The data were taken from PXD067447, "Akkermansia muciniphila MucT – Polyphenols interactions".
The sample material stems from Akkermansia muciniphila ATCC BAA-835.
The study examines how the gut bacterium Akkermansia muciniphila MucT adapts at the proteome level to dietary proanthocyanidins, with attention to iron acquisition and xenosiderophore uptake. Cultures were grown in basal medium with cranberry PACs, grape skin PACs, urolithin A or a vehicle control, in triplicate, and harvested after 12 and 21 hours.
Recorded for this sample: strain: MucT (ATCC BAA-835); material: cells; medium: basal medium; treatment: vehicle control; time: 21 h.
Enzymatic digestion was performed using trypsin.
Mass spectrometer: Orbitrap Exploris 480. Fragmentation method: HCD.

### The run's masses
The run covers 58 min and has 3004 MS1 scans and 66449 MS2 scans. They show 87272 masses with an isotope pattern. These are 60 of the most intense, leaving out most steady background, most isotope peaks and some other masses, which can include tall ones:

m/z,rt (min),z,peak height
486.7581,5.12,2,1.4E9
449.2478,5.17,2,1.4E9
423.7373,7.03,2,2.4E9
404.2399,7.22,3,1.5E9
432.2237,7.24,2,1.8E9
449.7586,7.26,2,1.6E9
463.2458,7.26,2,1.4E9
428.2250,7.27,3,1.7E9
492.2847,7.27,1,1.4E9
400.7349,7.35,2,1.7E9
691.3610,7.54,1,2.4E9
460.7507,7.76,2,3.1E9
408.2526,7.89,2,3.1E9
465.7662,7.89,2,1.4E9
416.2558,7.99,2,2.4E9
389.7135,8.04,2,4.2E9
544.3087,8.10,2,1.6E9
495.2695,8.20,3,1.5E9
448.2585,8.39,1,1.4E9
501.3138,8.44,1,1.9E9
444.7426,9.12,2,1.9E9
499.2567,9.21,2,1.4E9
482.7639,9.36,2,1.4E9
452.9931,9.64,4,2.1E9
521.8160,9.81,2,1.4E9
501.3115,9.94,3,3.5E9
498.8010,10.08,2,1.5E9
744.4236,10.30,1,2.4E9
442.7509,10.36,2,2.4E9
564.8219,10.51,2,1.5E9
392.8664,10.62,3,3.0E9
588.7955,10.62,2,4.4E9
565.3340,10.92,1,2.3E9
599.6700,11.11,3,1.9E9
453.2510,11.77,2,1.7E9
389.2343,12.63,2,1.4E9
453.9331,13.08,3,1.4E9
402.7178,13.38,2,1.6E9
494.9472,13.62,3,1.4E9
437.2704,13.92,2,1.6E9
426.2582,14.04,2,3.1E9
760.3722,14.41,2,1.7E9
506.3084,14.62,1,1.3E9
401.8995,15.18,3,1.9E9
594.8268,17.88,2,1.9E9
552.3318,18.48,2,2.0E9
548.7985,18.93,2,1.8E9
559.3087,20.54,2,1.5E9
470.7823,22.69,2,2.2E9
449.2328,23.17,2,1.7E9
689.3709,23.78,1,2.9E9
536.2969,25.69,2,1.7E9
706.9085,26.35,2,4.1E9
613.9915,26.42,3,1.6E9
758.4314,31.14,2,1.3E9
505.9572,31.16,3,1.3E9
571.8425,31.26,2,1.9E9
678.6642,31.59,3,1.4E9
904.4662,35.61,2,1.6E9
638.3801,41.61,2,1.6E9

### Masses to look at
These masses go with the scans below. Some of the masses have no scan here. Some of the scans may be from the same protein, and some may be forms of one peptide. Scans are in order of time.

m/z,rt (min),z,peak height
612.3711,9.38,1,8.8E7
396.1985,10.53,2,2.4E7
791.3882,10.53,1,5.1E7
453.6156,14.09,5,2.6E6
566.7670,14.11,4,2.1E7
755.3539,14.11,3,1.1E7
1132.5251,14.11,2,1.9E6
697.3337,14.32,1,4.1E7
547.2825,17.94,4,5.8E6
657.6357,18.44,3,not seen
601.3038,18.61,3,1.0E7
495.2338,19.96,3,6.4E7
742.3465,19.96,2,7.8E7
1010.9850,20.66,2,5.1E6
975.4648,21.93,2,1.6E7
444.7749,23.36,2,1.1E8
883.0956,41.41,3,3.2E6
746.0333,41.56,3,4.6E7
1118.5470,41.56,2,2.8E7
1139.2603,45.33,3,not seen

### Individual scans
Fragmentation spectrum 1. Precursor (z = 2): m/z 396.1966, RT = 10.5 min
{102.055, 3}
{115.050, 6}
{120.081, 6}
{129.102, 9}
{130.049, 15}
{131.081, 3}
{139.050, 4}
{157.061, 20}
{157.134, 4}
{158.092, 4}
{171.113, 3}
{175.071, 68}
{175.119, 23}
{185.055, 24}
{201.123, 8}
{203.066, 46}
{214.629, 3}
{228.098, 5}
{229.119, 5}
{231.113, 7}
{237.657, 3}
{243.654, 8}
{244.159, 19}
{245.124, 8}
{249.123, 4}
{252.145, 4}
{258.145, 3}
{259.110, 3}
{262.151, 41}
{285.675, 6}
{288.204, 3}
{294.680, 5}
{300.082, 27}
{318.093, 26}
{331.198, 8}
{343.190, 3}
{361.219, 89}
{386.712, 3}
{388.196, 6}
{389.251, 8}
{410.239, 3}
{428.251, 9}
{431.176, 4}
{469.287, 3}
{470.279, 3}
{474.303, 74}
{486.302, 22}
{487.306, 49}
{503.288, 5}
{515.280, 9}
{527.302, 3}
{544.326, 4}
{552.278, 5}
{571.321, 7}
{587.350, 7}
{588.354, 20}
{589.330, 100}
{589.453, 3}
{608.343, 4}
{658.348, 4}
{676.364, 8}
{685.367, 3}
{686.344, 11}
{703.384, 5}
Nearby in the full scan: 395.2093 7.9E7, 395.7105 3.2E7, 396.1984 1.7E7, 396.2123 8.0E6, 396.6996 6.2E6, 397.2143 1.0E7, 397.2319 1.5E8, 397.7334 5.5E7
Assignment: DSDLVSR
Est. probability: 90%
Next best: none found
Source protein: Prepilin-type N-terminal cleavage/methylation domain-containing protein (Amuc_1525, B2ULF9)
Annotation:
589.330	y(5)+
361.219	y(3)+
474.303	y(4)+
175.071	a(2)+
203.066	b(2)+
262.151	y(2)+
300.082	b(3)-H2O+
318.093	b(3)+
185.055	b(2)-H2O+
175.119	y(1)+
201.123	internal-DL-CO
676.364	y(6)+
245.124	y(2)-NH3+
571.321	y(5)-H2O+
229.119	internal-DL
658.348	y(6)-H2O+
431.176	b(4)+
158.092	y(1)-NH3+
237.657	y(4)++

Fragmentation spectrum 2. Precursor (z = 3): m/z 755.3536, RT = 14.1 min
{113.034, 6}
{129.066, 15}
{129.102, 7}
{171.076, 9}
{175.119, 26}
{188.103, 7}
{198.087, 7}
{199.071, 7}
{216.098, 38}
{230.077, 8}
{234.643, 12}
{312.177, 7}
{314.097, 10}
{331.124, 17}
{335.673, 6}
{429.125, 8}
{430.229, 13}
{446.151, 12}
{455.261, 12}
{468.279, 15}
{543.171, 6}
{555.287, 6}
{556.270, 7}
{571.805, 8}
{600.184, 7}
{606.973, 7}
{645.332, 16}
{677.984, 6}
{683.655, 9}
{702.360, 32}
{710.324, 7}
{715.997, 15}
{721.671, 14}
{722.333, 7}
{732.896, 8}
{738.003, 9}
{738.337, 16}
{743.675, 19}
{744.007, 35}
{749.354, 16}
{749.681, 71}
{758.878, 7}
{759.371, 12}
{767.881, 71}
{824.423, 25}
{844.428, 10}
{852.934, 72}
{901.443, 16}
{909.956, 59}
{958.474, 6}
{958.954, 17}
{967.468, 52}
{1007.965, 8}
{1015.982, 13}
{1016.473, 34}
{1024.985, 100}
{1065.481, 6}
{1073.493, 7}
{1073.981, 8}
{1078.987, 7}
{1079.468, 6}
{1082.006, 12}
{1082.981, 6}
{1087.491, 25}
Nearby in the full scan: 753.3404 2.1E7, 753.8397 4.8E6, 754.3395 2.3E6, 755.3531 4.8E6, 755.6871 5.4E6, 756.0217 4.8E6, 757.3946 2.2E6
Assignment: TNDDNGLMNFSKKESDRHR
Est. probability: 99%
Next best: none found
Source protein: Cytochrome-c peroxidase (Amuc_1091, B2UR32)
Annotation:
1024.985	y(17)++
852.934	y(14)++
767.881	y(12)++
749.681	precursor-NH3+++
909.956	y(15)++
967.468	y(16)++
216.098	b(2)+
1016.473	y(17)-NH3++
702.360	y(11)++
175.119	y(1)+
824.423	y(13)++
331.124	b(3)+
958.954	y(16)-NH3++
901.443	y(15)-NH3++
749.354	precursor-H2O+++
468.279	y(3)+
721.671	y(18)+++
1015.982	y(17)-H2O++
234.643	y(3)++
446.151	b(4)+
1082.006	y(18)++
759.371	y(12)-NH3++
314.097	b(3)-NH3+
683.655	y(17)+++
571.805	y(9)++
429.125	b(4)-NH3+
230.077	internal-ND
600.184	b(6)-NH3+
1073.493	y(18)-NH3++
188.103	a(2)+
199.071	b(2)-NH3+
758.878	y(12)-H2O++
198.087	b(2)-H2O+
312.177	y(2)+
335.673	y(5)++
543.171	b(5)-NH3+

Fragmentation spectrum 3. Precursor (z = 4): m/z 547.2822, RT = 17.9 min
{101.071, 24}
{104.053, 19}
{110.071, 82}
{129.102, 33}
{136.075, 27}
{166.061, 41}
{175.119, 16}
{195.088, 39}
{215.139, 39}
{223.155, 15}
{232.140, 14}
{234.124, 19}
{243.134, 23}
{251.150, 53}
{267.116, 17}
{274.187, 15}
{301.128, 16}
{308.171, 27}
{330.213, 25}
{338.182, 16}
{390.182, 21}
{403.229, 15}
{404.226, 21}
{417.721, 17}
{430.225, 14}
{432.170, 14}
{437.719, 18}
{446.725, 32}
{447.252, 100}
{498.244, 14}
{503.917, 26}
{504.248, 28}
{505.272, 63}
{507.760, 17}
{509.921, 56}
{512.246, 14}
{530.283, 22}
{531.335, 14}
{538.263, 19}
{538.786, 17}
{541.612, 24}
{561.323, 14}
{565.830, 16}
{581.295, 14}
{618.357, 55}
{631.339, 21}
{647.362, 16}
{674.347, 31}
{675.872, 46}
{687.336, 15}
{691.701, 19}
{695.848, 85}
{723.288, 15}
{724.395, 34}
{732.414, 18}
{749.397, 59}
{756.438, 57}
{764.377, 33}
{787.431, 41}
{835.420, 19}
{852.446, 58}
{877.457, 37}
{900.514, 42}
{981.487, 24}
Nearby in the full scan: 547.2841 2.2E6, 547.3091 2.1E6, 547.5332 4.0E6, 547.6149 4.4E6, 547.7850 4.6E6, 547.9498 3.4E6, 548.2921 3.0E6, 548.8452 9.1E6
Assignment: MYHYQLGYDKLDKKEVR
Est. probability: 99%
Next best: none found
Source protein: Cytochrome-c peroxidase (Amuc_1091, B2UR32)
Annotation:
110.071	immonium H
756.438	y(6)-H2O+
675.872	y(11)++
787.431	y(13)-H2O++
136.075	immonium Y
330.213	y(5)++
101.071	immonium Q
631.339	y(15)+++
104.053	immonium M
732.414	y(12)++
267.116	a(2)+
565.830	y(9)++
647.362	y(10)++
175.119	y(1)+
274.187	y(2)+
723.288	b(5)+
403.229	y(3)+
432.170	b(3)+
Likely co-fragmented peptide: IHTQFHQMLTATGR/3 at m/z 547.62, with y(2)+ 232.140, b(2)+ 251.150, y(4)+ 404.226, y(5)+ 505.272, y(6)+ 618.357, y(7)+ 749.397, y(8)+ 877.457

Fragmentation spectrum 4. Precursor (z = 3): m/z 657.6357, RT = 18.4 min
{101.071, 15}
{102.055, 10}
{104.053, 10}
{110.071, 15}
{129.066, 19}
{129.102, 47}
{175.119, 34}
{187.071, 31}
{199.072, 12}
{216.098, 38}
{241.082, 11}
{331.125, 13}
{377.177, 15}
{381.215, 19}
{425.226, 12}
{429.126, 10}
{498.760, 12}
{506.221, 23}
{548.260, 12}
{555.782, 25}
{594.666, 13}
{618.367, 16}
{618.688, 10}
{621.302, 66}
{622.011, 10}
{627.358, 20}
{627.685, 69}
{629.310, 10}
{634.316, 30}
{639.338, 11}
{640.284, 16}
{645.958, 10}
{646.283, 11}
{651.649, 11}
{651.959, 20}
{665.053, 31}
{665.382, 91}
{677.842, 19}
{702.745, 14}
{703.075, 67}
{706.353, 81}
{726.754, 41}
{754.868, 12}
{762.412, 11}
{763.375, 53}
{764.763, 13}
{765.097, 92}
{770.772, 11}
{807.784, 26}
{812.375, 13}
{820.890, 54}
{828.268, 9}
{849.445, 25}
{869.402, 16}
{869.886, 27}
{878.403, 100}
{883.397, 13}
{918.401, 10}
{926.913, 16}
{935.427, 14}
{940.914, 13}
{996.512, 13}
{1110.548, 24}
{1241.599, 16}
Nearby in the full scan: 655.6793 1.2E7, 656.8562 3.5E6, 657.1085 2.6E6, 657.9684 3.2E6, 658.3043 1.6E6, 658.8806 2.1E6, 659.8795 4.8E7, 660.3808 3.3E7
Compared with scan 2, the neutral mass is about 293.15 Da lighter. Recurring here: scan 2's b(2)+, b(3)+ and y(1)+. Moved by the same mass, divided by the ion's charge: scan 2's y(9)++ to 425.226 (y(7)++ here), y(11)++ to 555.782 (y(9)++ here), y(12)++ to 621.302 (y(10)++ here), y(13)++ to 677.842 (y(11)++ here), y(14)++ to 706.353 (y(12)++ here).
Assignment: TNDDNGLMNFSKKESDR
Est. probability: 99%
Next best: none found
Source protein: Cytochrome-c peroxidase (Amuc_1091, B2UR32)
Annotation:
878.403	y(15)++
706.353	y(12)++
621.302	y(10)++
820.890	y(14)++
763.375	y(13)++
216.098	b(2)+
175.119	y(1)+
634.316	y(5)+
869.886	y(15)-NH3++
555.782	y(9)++
849.445	y(7)+
1110.548	y(9)+
506.221	y(4)+
651.959	precursor-NH3+++
677.842	y(11)++
869.402	y(15)-H2O++
1241.599	y(10)+
926.913	y(16)-NH3++
377.177	y(3)+
935.427	y(16)++
331.125	b(3)+
812.375	y(14)-NH3++
996.512	y(8)+
754.868	y(13)-NH3++
199.072	b(2)-NH3+
498.760	y(8)++
425.226	y(7)++
762.412	y(6)+
102.055	immonium E
429.126	b(4)-NH3+
104.053	immonium M

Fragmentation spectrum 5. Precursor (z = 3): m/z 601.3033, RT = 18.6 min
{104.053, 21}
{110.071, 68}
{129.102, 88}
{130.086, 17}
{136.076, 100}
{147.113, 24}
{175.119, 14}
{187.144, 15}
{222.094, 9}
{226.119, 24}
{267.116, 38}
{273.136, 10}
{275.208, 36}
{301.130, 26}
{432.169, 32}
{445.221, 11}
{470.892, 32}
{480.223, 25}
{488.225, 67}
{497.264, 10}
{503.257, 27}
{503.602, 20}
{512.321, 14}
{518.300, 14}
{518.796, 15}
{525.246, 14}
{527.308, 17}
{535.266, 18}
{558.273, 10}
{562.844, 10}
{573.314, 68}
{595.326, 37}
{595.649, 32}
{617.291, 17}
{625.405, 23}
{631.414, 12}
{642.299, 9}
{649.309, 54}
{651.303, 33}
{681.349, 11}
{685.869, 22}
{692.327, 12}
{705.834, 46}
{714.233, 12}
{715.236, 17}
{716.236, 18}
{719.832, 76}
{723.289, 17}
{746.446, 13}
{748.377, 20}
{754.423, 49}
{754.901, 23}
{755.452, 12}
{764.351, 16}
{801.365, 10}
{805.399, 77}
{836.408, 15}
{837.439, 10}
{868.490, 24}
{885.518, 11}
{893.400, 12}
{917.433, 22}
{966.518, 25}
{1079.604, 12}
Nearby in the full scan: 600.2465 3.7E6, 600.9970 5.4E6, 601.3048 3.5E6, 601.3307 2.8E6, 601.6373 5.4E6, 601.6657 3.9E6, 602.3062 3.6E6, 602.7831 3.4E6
Assignment: MYHYQLGYDKLDKK
Est. probability: 99%
Next best: none found
Source protein: Cytochrome-c peroxidase (Amuc_1091, B2UR32)
Annotation:
136.076	immonium Y
129.102	y(1)-H2O+
110.071	immonium H
267.116	a(2)+
595.326	y(10)-H2O++
275.208	y(2)+
432.169	b(3)+
966.518	y(8)+
147.113	y(1)+
685.869	y(11)++
104.053	immonium M
130.086	y(1)-NH3+
723.289	b(5)+
764.351	b(12)++
746.446	y(6)+
1079.604	y(9)+
631.414	y(5)+
893.400	b(7)+

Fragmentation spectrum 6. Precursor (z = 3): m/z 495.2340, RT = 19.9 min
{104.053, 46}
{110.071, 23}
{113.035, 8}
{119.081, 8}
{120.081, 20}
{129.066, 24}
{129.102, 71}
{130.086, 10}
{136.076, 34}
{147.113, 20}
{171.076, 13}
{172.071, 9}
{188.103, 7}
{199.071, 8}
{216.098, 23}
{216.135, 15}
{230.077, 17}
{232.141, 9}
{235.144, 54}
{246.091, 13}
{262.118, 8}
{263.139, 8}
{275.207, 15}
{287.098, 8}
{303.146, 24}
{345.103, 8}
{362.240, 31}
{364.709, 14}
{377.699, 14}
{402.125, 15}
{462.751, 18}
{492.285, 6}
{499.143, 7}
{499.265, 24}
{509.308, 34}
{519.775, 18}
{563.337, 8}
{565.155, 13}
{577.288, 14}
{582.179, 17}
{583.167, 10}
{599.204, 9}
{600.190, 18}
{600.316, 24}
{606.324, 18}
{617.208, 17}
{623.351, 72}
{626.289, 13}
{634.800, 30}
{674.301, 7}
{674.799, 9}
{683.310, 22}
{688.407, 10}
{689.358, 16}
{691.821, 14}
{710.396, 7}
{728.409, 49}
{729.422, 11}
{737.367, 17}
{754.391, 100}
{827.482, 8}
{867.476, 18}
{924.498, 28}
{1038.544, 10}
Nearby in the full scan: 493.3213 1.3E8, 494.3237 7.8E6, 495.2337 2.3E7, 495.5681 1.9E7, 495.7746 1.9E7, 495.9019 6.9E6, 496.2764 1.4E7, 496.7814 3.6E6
Relative to scan 4, the neutral mass is about 487.21 Da lighter. Recurring here: that scan's b(2)+. Moved by the same mass: scan 4's y(5)+ to 147.113 (y(1)+ here), y(6)+ to 275.207 (y(2)+ here), y(7)+ to 362.240 (y(3)+ here), y(8)+ to 509.308 (y(4)+ here), y(9)+ to 623.351 (y(5)+ here).
Assignment: TNDDNGLMNFSKK
Est. probability: 99%
Next best: none found
Source protein: Cytochrome-c peroxidase (Amuc_1091, B2UR32)
Annotation:
754.391	y(6)+
623.351	y(5)+
129.102	y(1)-H2O+
104.053	immonium M
509.308	y(4)+
362.240	y(3)+
634.800	y(11)++
924.498	y(8)+
216.098	b(2)+
683.310	y(12)-NH3++
120.081	immonium F
147.113	y(1)+
462.751	y(8)++
519.775	y(9)++
600.190	b(6)-NH3+
867.476	y(7)+
606.324	y(5)-NH3+
230.077	internal-ND
737.367	y(6)-NH3+
216.135	internal-SK
275.207	y(2)+
402.125	internal-DDNG
377.699	y(6)++
577.288	y(10)++
691.821	y(12)++
626.289	y(11)-NH3++
246.091	internal-MN
130.086	y(1)-NH3+
1038.544	y(9)+
599.204	b(6)-H2O+
172.071	internal-NG
262.118	internal-NF
345.103	internal-NDD
199.071	b(2)-NH3+
287.098	internal-DNG
188.103	a(2)+
492.285	y(4)-NH3+
Likely co-fragmented peptide: YVKTPVHF/2 at m/z 495.77, with b(2)+ 263.139, y(2)+ 303.146, y(4)+ 499.265, y(5)+ 600.316, b(6)+ 688.407, y(6)+ 728.409, y(7)+ 827.482

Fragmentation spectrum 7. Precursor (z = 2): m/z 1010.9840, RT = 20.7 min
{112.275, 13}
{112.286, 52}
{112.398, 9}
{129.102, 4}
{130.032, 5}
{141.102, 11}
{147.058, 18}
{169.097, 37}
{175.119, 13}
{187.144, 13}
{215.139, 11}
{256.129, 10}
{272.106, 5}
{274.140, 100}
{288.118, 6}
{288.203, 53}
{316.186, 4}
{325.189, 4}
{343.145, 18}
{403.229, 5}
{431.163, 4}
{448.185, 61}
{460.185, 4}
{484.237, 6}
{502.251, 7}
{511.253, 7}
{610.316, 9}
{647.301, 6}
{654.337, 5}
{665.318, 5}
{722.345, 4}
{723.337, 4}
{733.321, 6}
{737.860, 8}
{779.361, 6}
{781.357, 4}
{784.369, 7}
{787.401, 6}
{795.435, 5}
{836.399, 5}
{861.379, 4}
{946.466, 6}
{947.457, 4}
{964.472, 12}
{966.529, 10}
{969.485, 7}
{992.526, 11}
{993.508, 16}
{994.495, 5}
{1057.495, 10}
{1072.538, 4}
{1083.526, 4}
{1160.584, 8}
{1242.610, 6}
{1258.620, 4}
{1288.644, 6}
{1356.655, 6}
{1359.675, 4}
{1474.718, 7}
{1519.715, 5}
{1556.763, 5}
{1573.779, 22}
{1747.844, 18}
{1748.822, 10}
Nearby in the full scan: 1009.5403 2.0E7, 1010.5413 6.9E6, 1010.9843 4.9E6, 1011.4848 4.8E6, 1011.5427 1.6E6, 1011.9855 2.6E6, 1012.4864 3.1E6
Assignment: TLTGEYNGKPVQGEVC[Propionamide]PAS
Est. probability: 90%
Next best: none found
Source protein: Cytochrome-c peroxidase (Amuc_1091, B2UR32)
Annotation:
274.140	y(3)+
448.185	y(4)+
169.097	internal-PA
1573.779	b(15)+
1747.844	b(16)+
343.145	internal-C[Propionamide]PA
187.144	a(2)+
964.472	b(9)+
215.139	b(2)+
141.102	internal-PA-CO
1057.495	y(10)+
256.129	y(3)-H2O+
610.316	internal-PVQGEV
1160.584	b(11)+
737.860	b(14)++
511.253	internal-PVQGE
1474.718	b(14)+
502.251	b(5)+
647.301	b(6)-H2O+
733.321	y(7)+
288.118	internal-TGE
1288.644	b(12)+
1242.610	y(12)+
946.466	b(9)-H2O+
484.237	b(5)-H2O+
787.401	b(15)++
779.361	b(7)+
1356.655	y(13)+
272.106	internal-C[Propionamide]P
1556.763	b(15)-NH3+
665.318	b(6)+
1519.715	y(14)+
861.379	y(8)+
316.186	b(3)+
947.457	b(9)-NH3+
460.185	internal-GEVC[Propionamide]
325.189	internal-PVQ

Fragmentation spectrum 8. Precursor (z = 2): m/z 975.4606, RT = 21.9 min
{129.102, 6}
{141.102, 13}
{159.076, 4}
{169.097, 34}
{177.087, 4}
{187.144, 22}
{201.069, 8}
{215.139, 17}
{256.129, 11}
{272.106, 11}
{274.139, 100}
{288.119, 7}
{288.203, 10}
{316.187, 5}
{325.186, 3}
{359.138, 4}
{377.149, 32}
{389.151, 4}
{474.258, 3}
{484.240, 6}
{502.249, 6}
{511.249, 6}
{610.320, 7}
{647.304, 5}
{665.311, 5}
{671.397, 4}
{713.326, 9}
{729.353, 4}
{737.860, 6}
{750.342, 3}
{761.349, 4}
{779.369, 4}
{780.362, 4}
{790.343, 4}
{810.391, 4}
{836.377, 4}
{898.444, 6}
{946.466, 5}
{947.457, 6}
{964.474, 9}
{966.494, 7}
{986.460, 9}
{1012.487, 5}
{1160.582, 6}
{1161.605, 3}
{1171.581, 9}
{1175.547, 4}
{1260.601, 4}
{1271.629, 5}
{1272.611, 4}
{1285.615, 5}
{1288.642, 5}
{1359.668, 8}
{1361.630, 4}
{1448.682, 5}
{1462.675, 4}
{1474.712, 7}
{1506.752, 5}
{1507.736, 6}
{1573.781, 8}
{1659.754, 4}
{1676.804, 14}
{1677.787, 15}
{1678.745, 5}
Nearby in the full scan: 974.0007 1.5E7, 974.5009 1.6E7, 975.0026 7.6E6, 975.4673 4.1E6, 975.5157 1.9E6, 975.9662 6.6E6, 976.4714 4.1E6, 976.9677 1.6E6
Compared with scan 7, the neutral mass is about 71.05 Da lighter. The peaks in common include scan 7's b(6)+, b(9)+, b(11)+, b(12)+, b(14)+, b(14)++, b(15)+ and y(3)+. Shifted by that mass: scan 7's b(16)+ to 1676.804, y(4)+ to 377.149, y(8)+ to 790.343, y(10)+ to 986.460, y(12)+ to 1171.581.
Assignment: TLTGEYNGKPVQGEVCPAS
Est. probability: 90%
Next best: none found
Source protein: Cytochrome-c peroxidase (Amuc_1091, B2UR32)
Annotation:
274.139	y(3)+
169.097	internal-PA
377.149	y(4)+
187.144	a(2)+
215.139	b(2)+
1676.804	b(16)+
141.102	internal-PA-CO
272.106	internal-CPA
256.129	y(3)-H2O+
986.460	y(10)+
964.474	b(9)+
1171.581	y(12)+
1573.781	b(15)+
201.069	internal-CP
288.119	internal-TGE
610.320	internal-PVQGEV
1474.712	b(14)+
511.249	internal-PVQGE
737.860	b(14)++
502.249	b(5)+
484.240	b(5)-H2O+
947.457	b(9)-NH3+
1160.582	b(11)+
316.187	b(3)+
1288.642	b(12)+
1285.615	y(13)+
946.466	b(9)-H2O+
1448.682	y(14)+
665.311	b(6)+
647.304	b(6)-H2O+
1271.629	b(12)-NH3+
389.151	internal-GEVC
177.087	y(2)+
790.343	y(8)+
359.138	y(4)-H2O+
761.349	b(7)-H2O+
729.353	b(14)-NH3++
159.076	y(2)-H2O+
780.362	y(15)-H2O++
1659.754	b(16)-NH3+
836.377	b(8)+
325.186	internal-PVQ
474.258	a(5)+

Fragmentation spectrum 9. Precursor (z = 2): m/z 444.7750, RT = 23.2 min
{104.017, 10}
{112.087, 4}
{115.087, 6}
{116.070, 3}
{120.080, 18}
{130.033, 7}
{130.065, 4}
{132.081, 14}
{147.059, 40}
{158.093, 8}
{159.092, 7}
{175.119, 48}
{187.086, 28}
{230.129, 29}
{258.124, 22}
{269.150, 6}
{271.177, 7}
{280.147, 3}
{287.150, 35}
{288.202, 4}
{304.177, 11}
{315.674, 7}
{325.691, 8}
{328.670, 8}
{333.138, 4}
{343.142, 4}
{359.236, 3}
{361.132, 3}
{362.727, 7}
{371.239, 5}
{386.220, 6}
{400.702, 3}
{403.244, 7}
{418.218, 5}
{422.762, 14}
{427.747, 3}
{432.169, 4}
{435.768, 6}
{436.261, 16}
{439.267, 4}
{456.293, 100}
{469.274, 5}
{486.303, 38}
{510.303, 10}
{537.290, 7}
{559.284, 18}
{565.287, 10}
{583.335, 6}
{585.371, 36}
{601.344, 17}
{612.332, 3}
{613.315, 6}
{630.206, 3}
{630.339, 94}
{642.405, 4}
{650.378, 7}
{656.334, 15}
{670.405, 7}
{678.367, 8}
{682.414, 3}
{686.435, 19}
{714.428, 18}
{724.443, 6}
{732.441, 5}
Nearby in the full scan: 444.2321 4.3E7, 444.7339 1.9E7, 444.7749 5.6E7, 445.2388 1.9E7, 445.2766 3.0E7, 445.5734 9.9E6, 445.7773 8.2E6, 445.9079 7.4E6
Assignment: FRVPTLR
Est. probability: 99%
Next best: none found
Source protein: Cytochrome-c peroxidase (Amuc_1091, B2UR32)
Annotation:
175.119	y(1)+
486.303	y(4)+
585.371	y(5)+
287.150	b(2)-NH3+
686.435	a(6)+
714.428	b(6)+
120.080	immonium F
601.344	b(5)+
436.261	precursor-NH3++
304.177	b(2)+
158.093	y(1)-NH3+
271.177	y(2)-NH3+
362.727	y(6)-NH3++
403.244	b(3)+
724.443	y(6)-NH3+
435.768	precursor-H2O++
386.220	b(3)-NH3+
583.335	b(5)-H2O+
371.239	y(6)++
469.274	y(4)-NH3+
112.087	immonium R-NH3
288.202	y(2)+
Likely co-fragmented peptide: FRNFLPPESAR/3 at m/z 445.24, with b(3)+ 418.218, y(5)+ 559.284, b(4)+ 565.287, y(6)+ 656.334, b(5)+ 678.367

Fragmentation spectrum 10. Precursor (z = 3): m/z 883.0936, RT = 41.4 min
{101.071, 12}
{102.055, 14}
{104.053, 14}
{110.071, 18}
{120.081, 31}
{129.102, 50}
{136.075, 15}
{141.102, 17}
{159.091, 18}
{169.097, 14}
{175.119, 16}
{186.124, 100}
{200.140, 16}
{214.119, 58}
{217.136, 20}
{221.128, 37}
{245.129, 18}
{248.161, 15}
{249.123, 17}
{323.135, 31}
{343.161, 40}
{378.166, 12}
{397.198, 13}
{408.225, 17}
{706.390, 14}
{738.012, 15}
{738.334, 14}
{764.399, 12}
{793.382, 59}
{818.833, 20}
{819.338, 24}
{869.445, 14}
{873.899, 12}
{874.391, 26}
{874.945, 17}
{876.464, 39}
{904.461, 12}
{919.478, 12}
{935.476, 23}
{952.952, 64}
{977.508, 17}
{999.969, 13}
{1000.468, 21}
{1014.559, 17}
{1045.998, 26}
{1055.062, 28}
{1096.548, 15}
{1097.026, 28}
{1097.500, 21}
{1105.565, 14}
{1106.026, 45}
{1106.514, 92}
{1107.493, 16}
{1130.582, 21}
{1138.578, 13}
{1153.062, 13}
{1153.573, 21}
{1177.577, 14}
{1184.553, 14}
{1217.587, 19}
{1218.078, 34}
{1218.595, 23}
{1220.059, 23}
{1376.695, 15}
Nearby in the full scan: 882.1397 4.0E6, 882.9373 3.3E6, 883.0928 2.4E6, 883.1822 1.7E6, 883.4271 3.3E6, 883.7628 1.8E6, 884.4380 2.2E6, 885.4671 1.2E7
Assignment: NVELTWPYMHDASAQTLEEAITK
Est. probability: 90%
Next best: none found
Source protein: Cytochrome-c peroxidase (Amuc_1091, B2UR32)
Annotation:
186.124	a(2)+
952.952	y(17)++
214.119	b(2)+
129.102	y(1)-H2O+
343.161	b(3)+
1218.078	y(21)++ isotope
1045.998	y(18)++
1153.573	y(20)++ isotope
1217.587	y(21)++
159.091	immonium W
110.071	immonium H
136.075	immonium Y
1376.695	y(13)+
248.161	y(2)+
104.053	immonium M
102.055	immonium E
1153.062	y(20)++
101.071	immonium Q

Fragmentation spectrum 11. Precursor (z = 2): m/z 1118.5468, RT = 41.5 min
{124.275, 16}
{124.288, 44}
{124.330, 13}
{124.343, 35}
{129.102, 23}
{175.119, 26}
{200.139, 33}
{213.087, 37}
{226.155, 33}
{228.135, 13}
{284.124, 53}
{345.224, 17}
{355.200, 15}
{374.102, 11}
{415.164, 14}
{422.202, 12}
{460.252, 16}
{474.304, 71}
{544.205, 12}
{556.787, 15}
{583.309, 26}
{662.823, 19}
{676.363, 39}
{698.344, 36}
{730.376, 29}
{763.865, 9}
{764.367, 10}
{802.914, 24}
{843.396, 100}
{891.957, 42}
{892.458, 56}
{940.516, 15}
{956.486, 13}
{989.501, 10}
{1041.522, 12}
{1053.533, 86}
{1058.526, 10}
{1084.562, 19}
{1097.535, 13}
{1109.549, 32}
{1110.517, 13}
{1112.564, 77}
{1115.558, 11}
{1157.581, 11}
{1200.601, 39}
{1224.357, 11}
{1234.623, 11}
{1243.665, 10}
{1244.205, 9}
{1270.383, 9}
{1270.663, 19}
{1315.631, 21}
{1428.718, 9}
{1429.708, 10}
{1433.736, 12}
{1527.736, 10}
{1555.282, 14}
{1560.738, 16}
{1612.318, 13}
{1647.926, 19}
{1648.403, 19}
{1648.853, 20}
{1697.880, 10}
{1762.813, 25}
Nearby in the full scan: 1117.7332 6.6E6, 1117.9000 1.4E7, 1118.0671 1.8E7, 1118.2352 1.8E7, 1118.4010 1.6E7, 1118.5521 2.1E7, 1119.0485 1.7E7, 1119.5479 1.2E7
Compared with scan 1, this peptide measures about 1444.70 Da heavier. Shared peaks include scan 1's y(1)+, y(4)+ and y(6)+.
Assignment: SGNPFEWMLVQRDSDLVSR
Est. probability: 90%
Next best: none found
Source protein: Prepilin-type N-terminal cleavage/methylation domain-containing protein (Amuc_1525, B2ULF9)
Annotation:
474.304	y(4)+
676.363	y(6)+
1109.549	precursor-H2O++
175.119	y(1)+
802.914	y(13)++
1560.738	b(13)+
1157.581	y(10)-NH3+
1058.526	y(9)-NH3+
989.501	y(16)++

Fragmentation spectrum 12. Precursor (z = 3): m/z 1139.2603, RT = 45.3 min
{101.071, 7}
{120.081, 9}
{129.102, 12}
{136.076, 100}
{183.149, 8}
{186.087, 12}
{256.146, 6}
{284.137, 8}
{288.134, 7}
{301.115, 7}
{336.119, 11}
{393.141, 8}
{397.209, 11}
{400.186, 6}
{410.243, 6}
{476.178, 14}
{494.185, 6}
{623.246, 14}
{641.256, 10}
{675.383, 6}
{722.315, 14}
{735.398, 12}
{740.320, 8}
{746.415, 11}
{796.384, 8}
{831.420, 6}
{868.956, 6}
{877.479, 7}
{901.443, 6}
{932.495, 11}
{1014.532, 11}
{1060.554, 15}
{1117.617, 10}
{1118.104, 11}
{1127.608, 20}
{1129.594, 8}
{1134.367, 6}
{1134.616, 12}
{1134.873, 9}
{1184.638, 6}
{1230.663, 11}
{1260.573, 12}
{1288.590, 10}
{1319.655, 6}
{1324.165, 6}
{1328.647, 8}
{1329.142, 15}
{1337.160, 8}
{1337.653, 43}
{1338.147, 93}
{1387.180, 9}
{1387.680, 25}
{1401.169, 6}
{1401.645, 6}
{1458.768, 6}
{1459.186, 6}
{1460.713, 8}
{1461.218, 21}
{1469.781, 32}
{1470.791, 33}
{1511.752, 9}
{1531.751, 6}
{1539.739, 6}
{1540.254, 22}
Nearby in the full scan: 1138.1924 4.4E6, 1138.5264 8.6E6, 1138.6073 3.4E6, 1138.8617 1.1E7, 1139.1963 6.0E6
Assignment: not identified

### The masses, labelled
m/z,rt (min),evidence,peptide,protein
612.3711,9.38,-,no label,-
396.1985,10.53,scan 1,DSDLVSR,Prepilin-type N-terminal cleavage/methylation domain-containing protein (B2ULF9)
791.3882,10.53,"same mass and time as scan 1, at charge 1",DSDLVSR,Prepilin-type N-terminal cleavage/methylation domain-containing protein (B2ULF9)
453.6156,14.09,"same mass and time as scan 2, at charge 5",TNDDNGLMNFSKKESDRHR,Cytochrome-c peroxidase (B2UR32)
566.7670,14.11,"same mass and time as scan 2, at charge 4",TNDDNGLMNFSKKESDRHR,Cytochrome-c peroxidase (B2UR32)
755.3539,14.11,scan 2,TNDDNGLMNFSKKESDRHR,Cytochrome-c peroxidase (B2UR32)
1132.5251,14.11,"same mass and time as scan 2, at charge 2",TNDDNGLMNFSKKESDRHR,Cytochrome-c peroxidase (B2UR32)
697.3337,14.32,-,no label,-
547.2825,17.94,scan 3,MYHYQLGYDKLDKKEVR,Cytochrome-c peroxidase (B2UR32)
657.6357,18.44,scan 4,TNDDNGLMNFSKKESDR,Cytochrome-c peroxidase (B2UR32)
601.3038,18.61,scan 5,MYHYQLGYDKLDKK,Cytochrome-c peroxidase (B2UR32)
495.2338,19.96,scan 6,TNDDNGLMNFSKK,Cytochrome-c peroxidase (B2UR32)
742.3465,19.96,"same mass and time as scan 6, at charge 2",TNDDNGLMNFSKK,Cytochrome-c peroxidase (B2UR32)
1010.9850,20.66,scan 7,TLTGEYNGKPVQGEVC[Propionamide]PAS,Cytochrome-c peroxidase (B2UR32)
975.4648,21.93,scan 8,TLTGEYNGKPVQGEVCPAS,Cytochrome-c peroxidase (B2UR32)
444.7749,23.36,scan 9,FRVPTLR,Cytochrome-c peroxidase (B2UR32)
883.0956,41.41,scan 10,NVELTWPYMHDASAQTLEEAITK,Cytochrome-c peroxidase (B2UR32)
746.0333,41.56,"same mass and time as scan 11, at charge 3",SGNPFEWMLVQRDSDLVSR,Prepilin-type N-terminal cleavage/methylation domain-containing protein (B2ULF9)
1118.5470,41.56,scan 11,SGNPFEWMLVQRDSDLVSR,Prepilin-type N-terminal cleavage/methylation domain-containing protein (B2ULF9)
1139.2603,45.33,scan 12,no label,-

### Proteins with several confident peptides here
- Scans 1 and 11: 2 peptides of Prepilin-type N-terminal cleavage/methylation domain-containing protein (Amuc_1525, B2ULF9). These scans cover residues 73-91 of its 356 residues.
- Scans 2, 3, 4, 5, 6, 7, 8, 9 and 10: 8 peptides of Cytochrome-c peroxidase (Amuc_1091, B2UR32). These scans cover residues 368-433 and 441-459 of its 459 residues.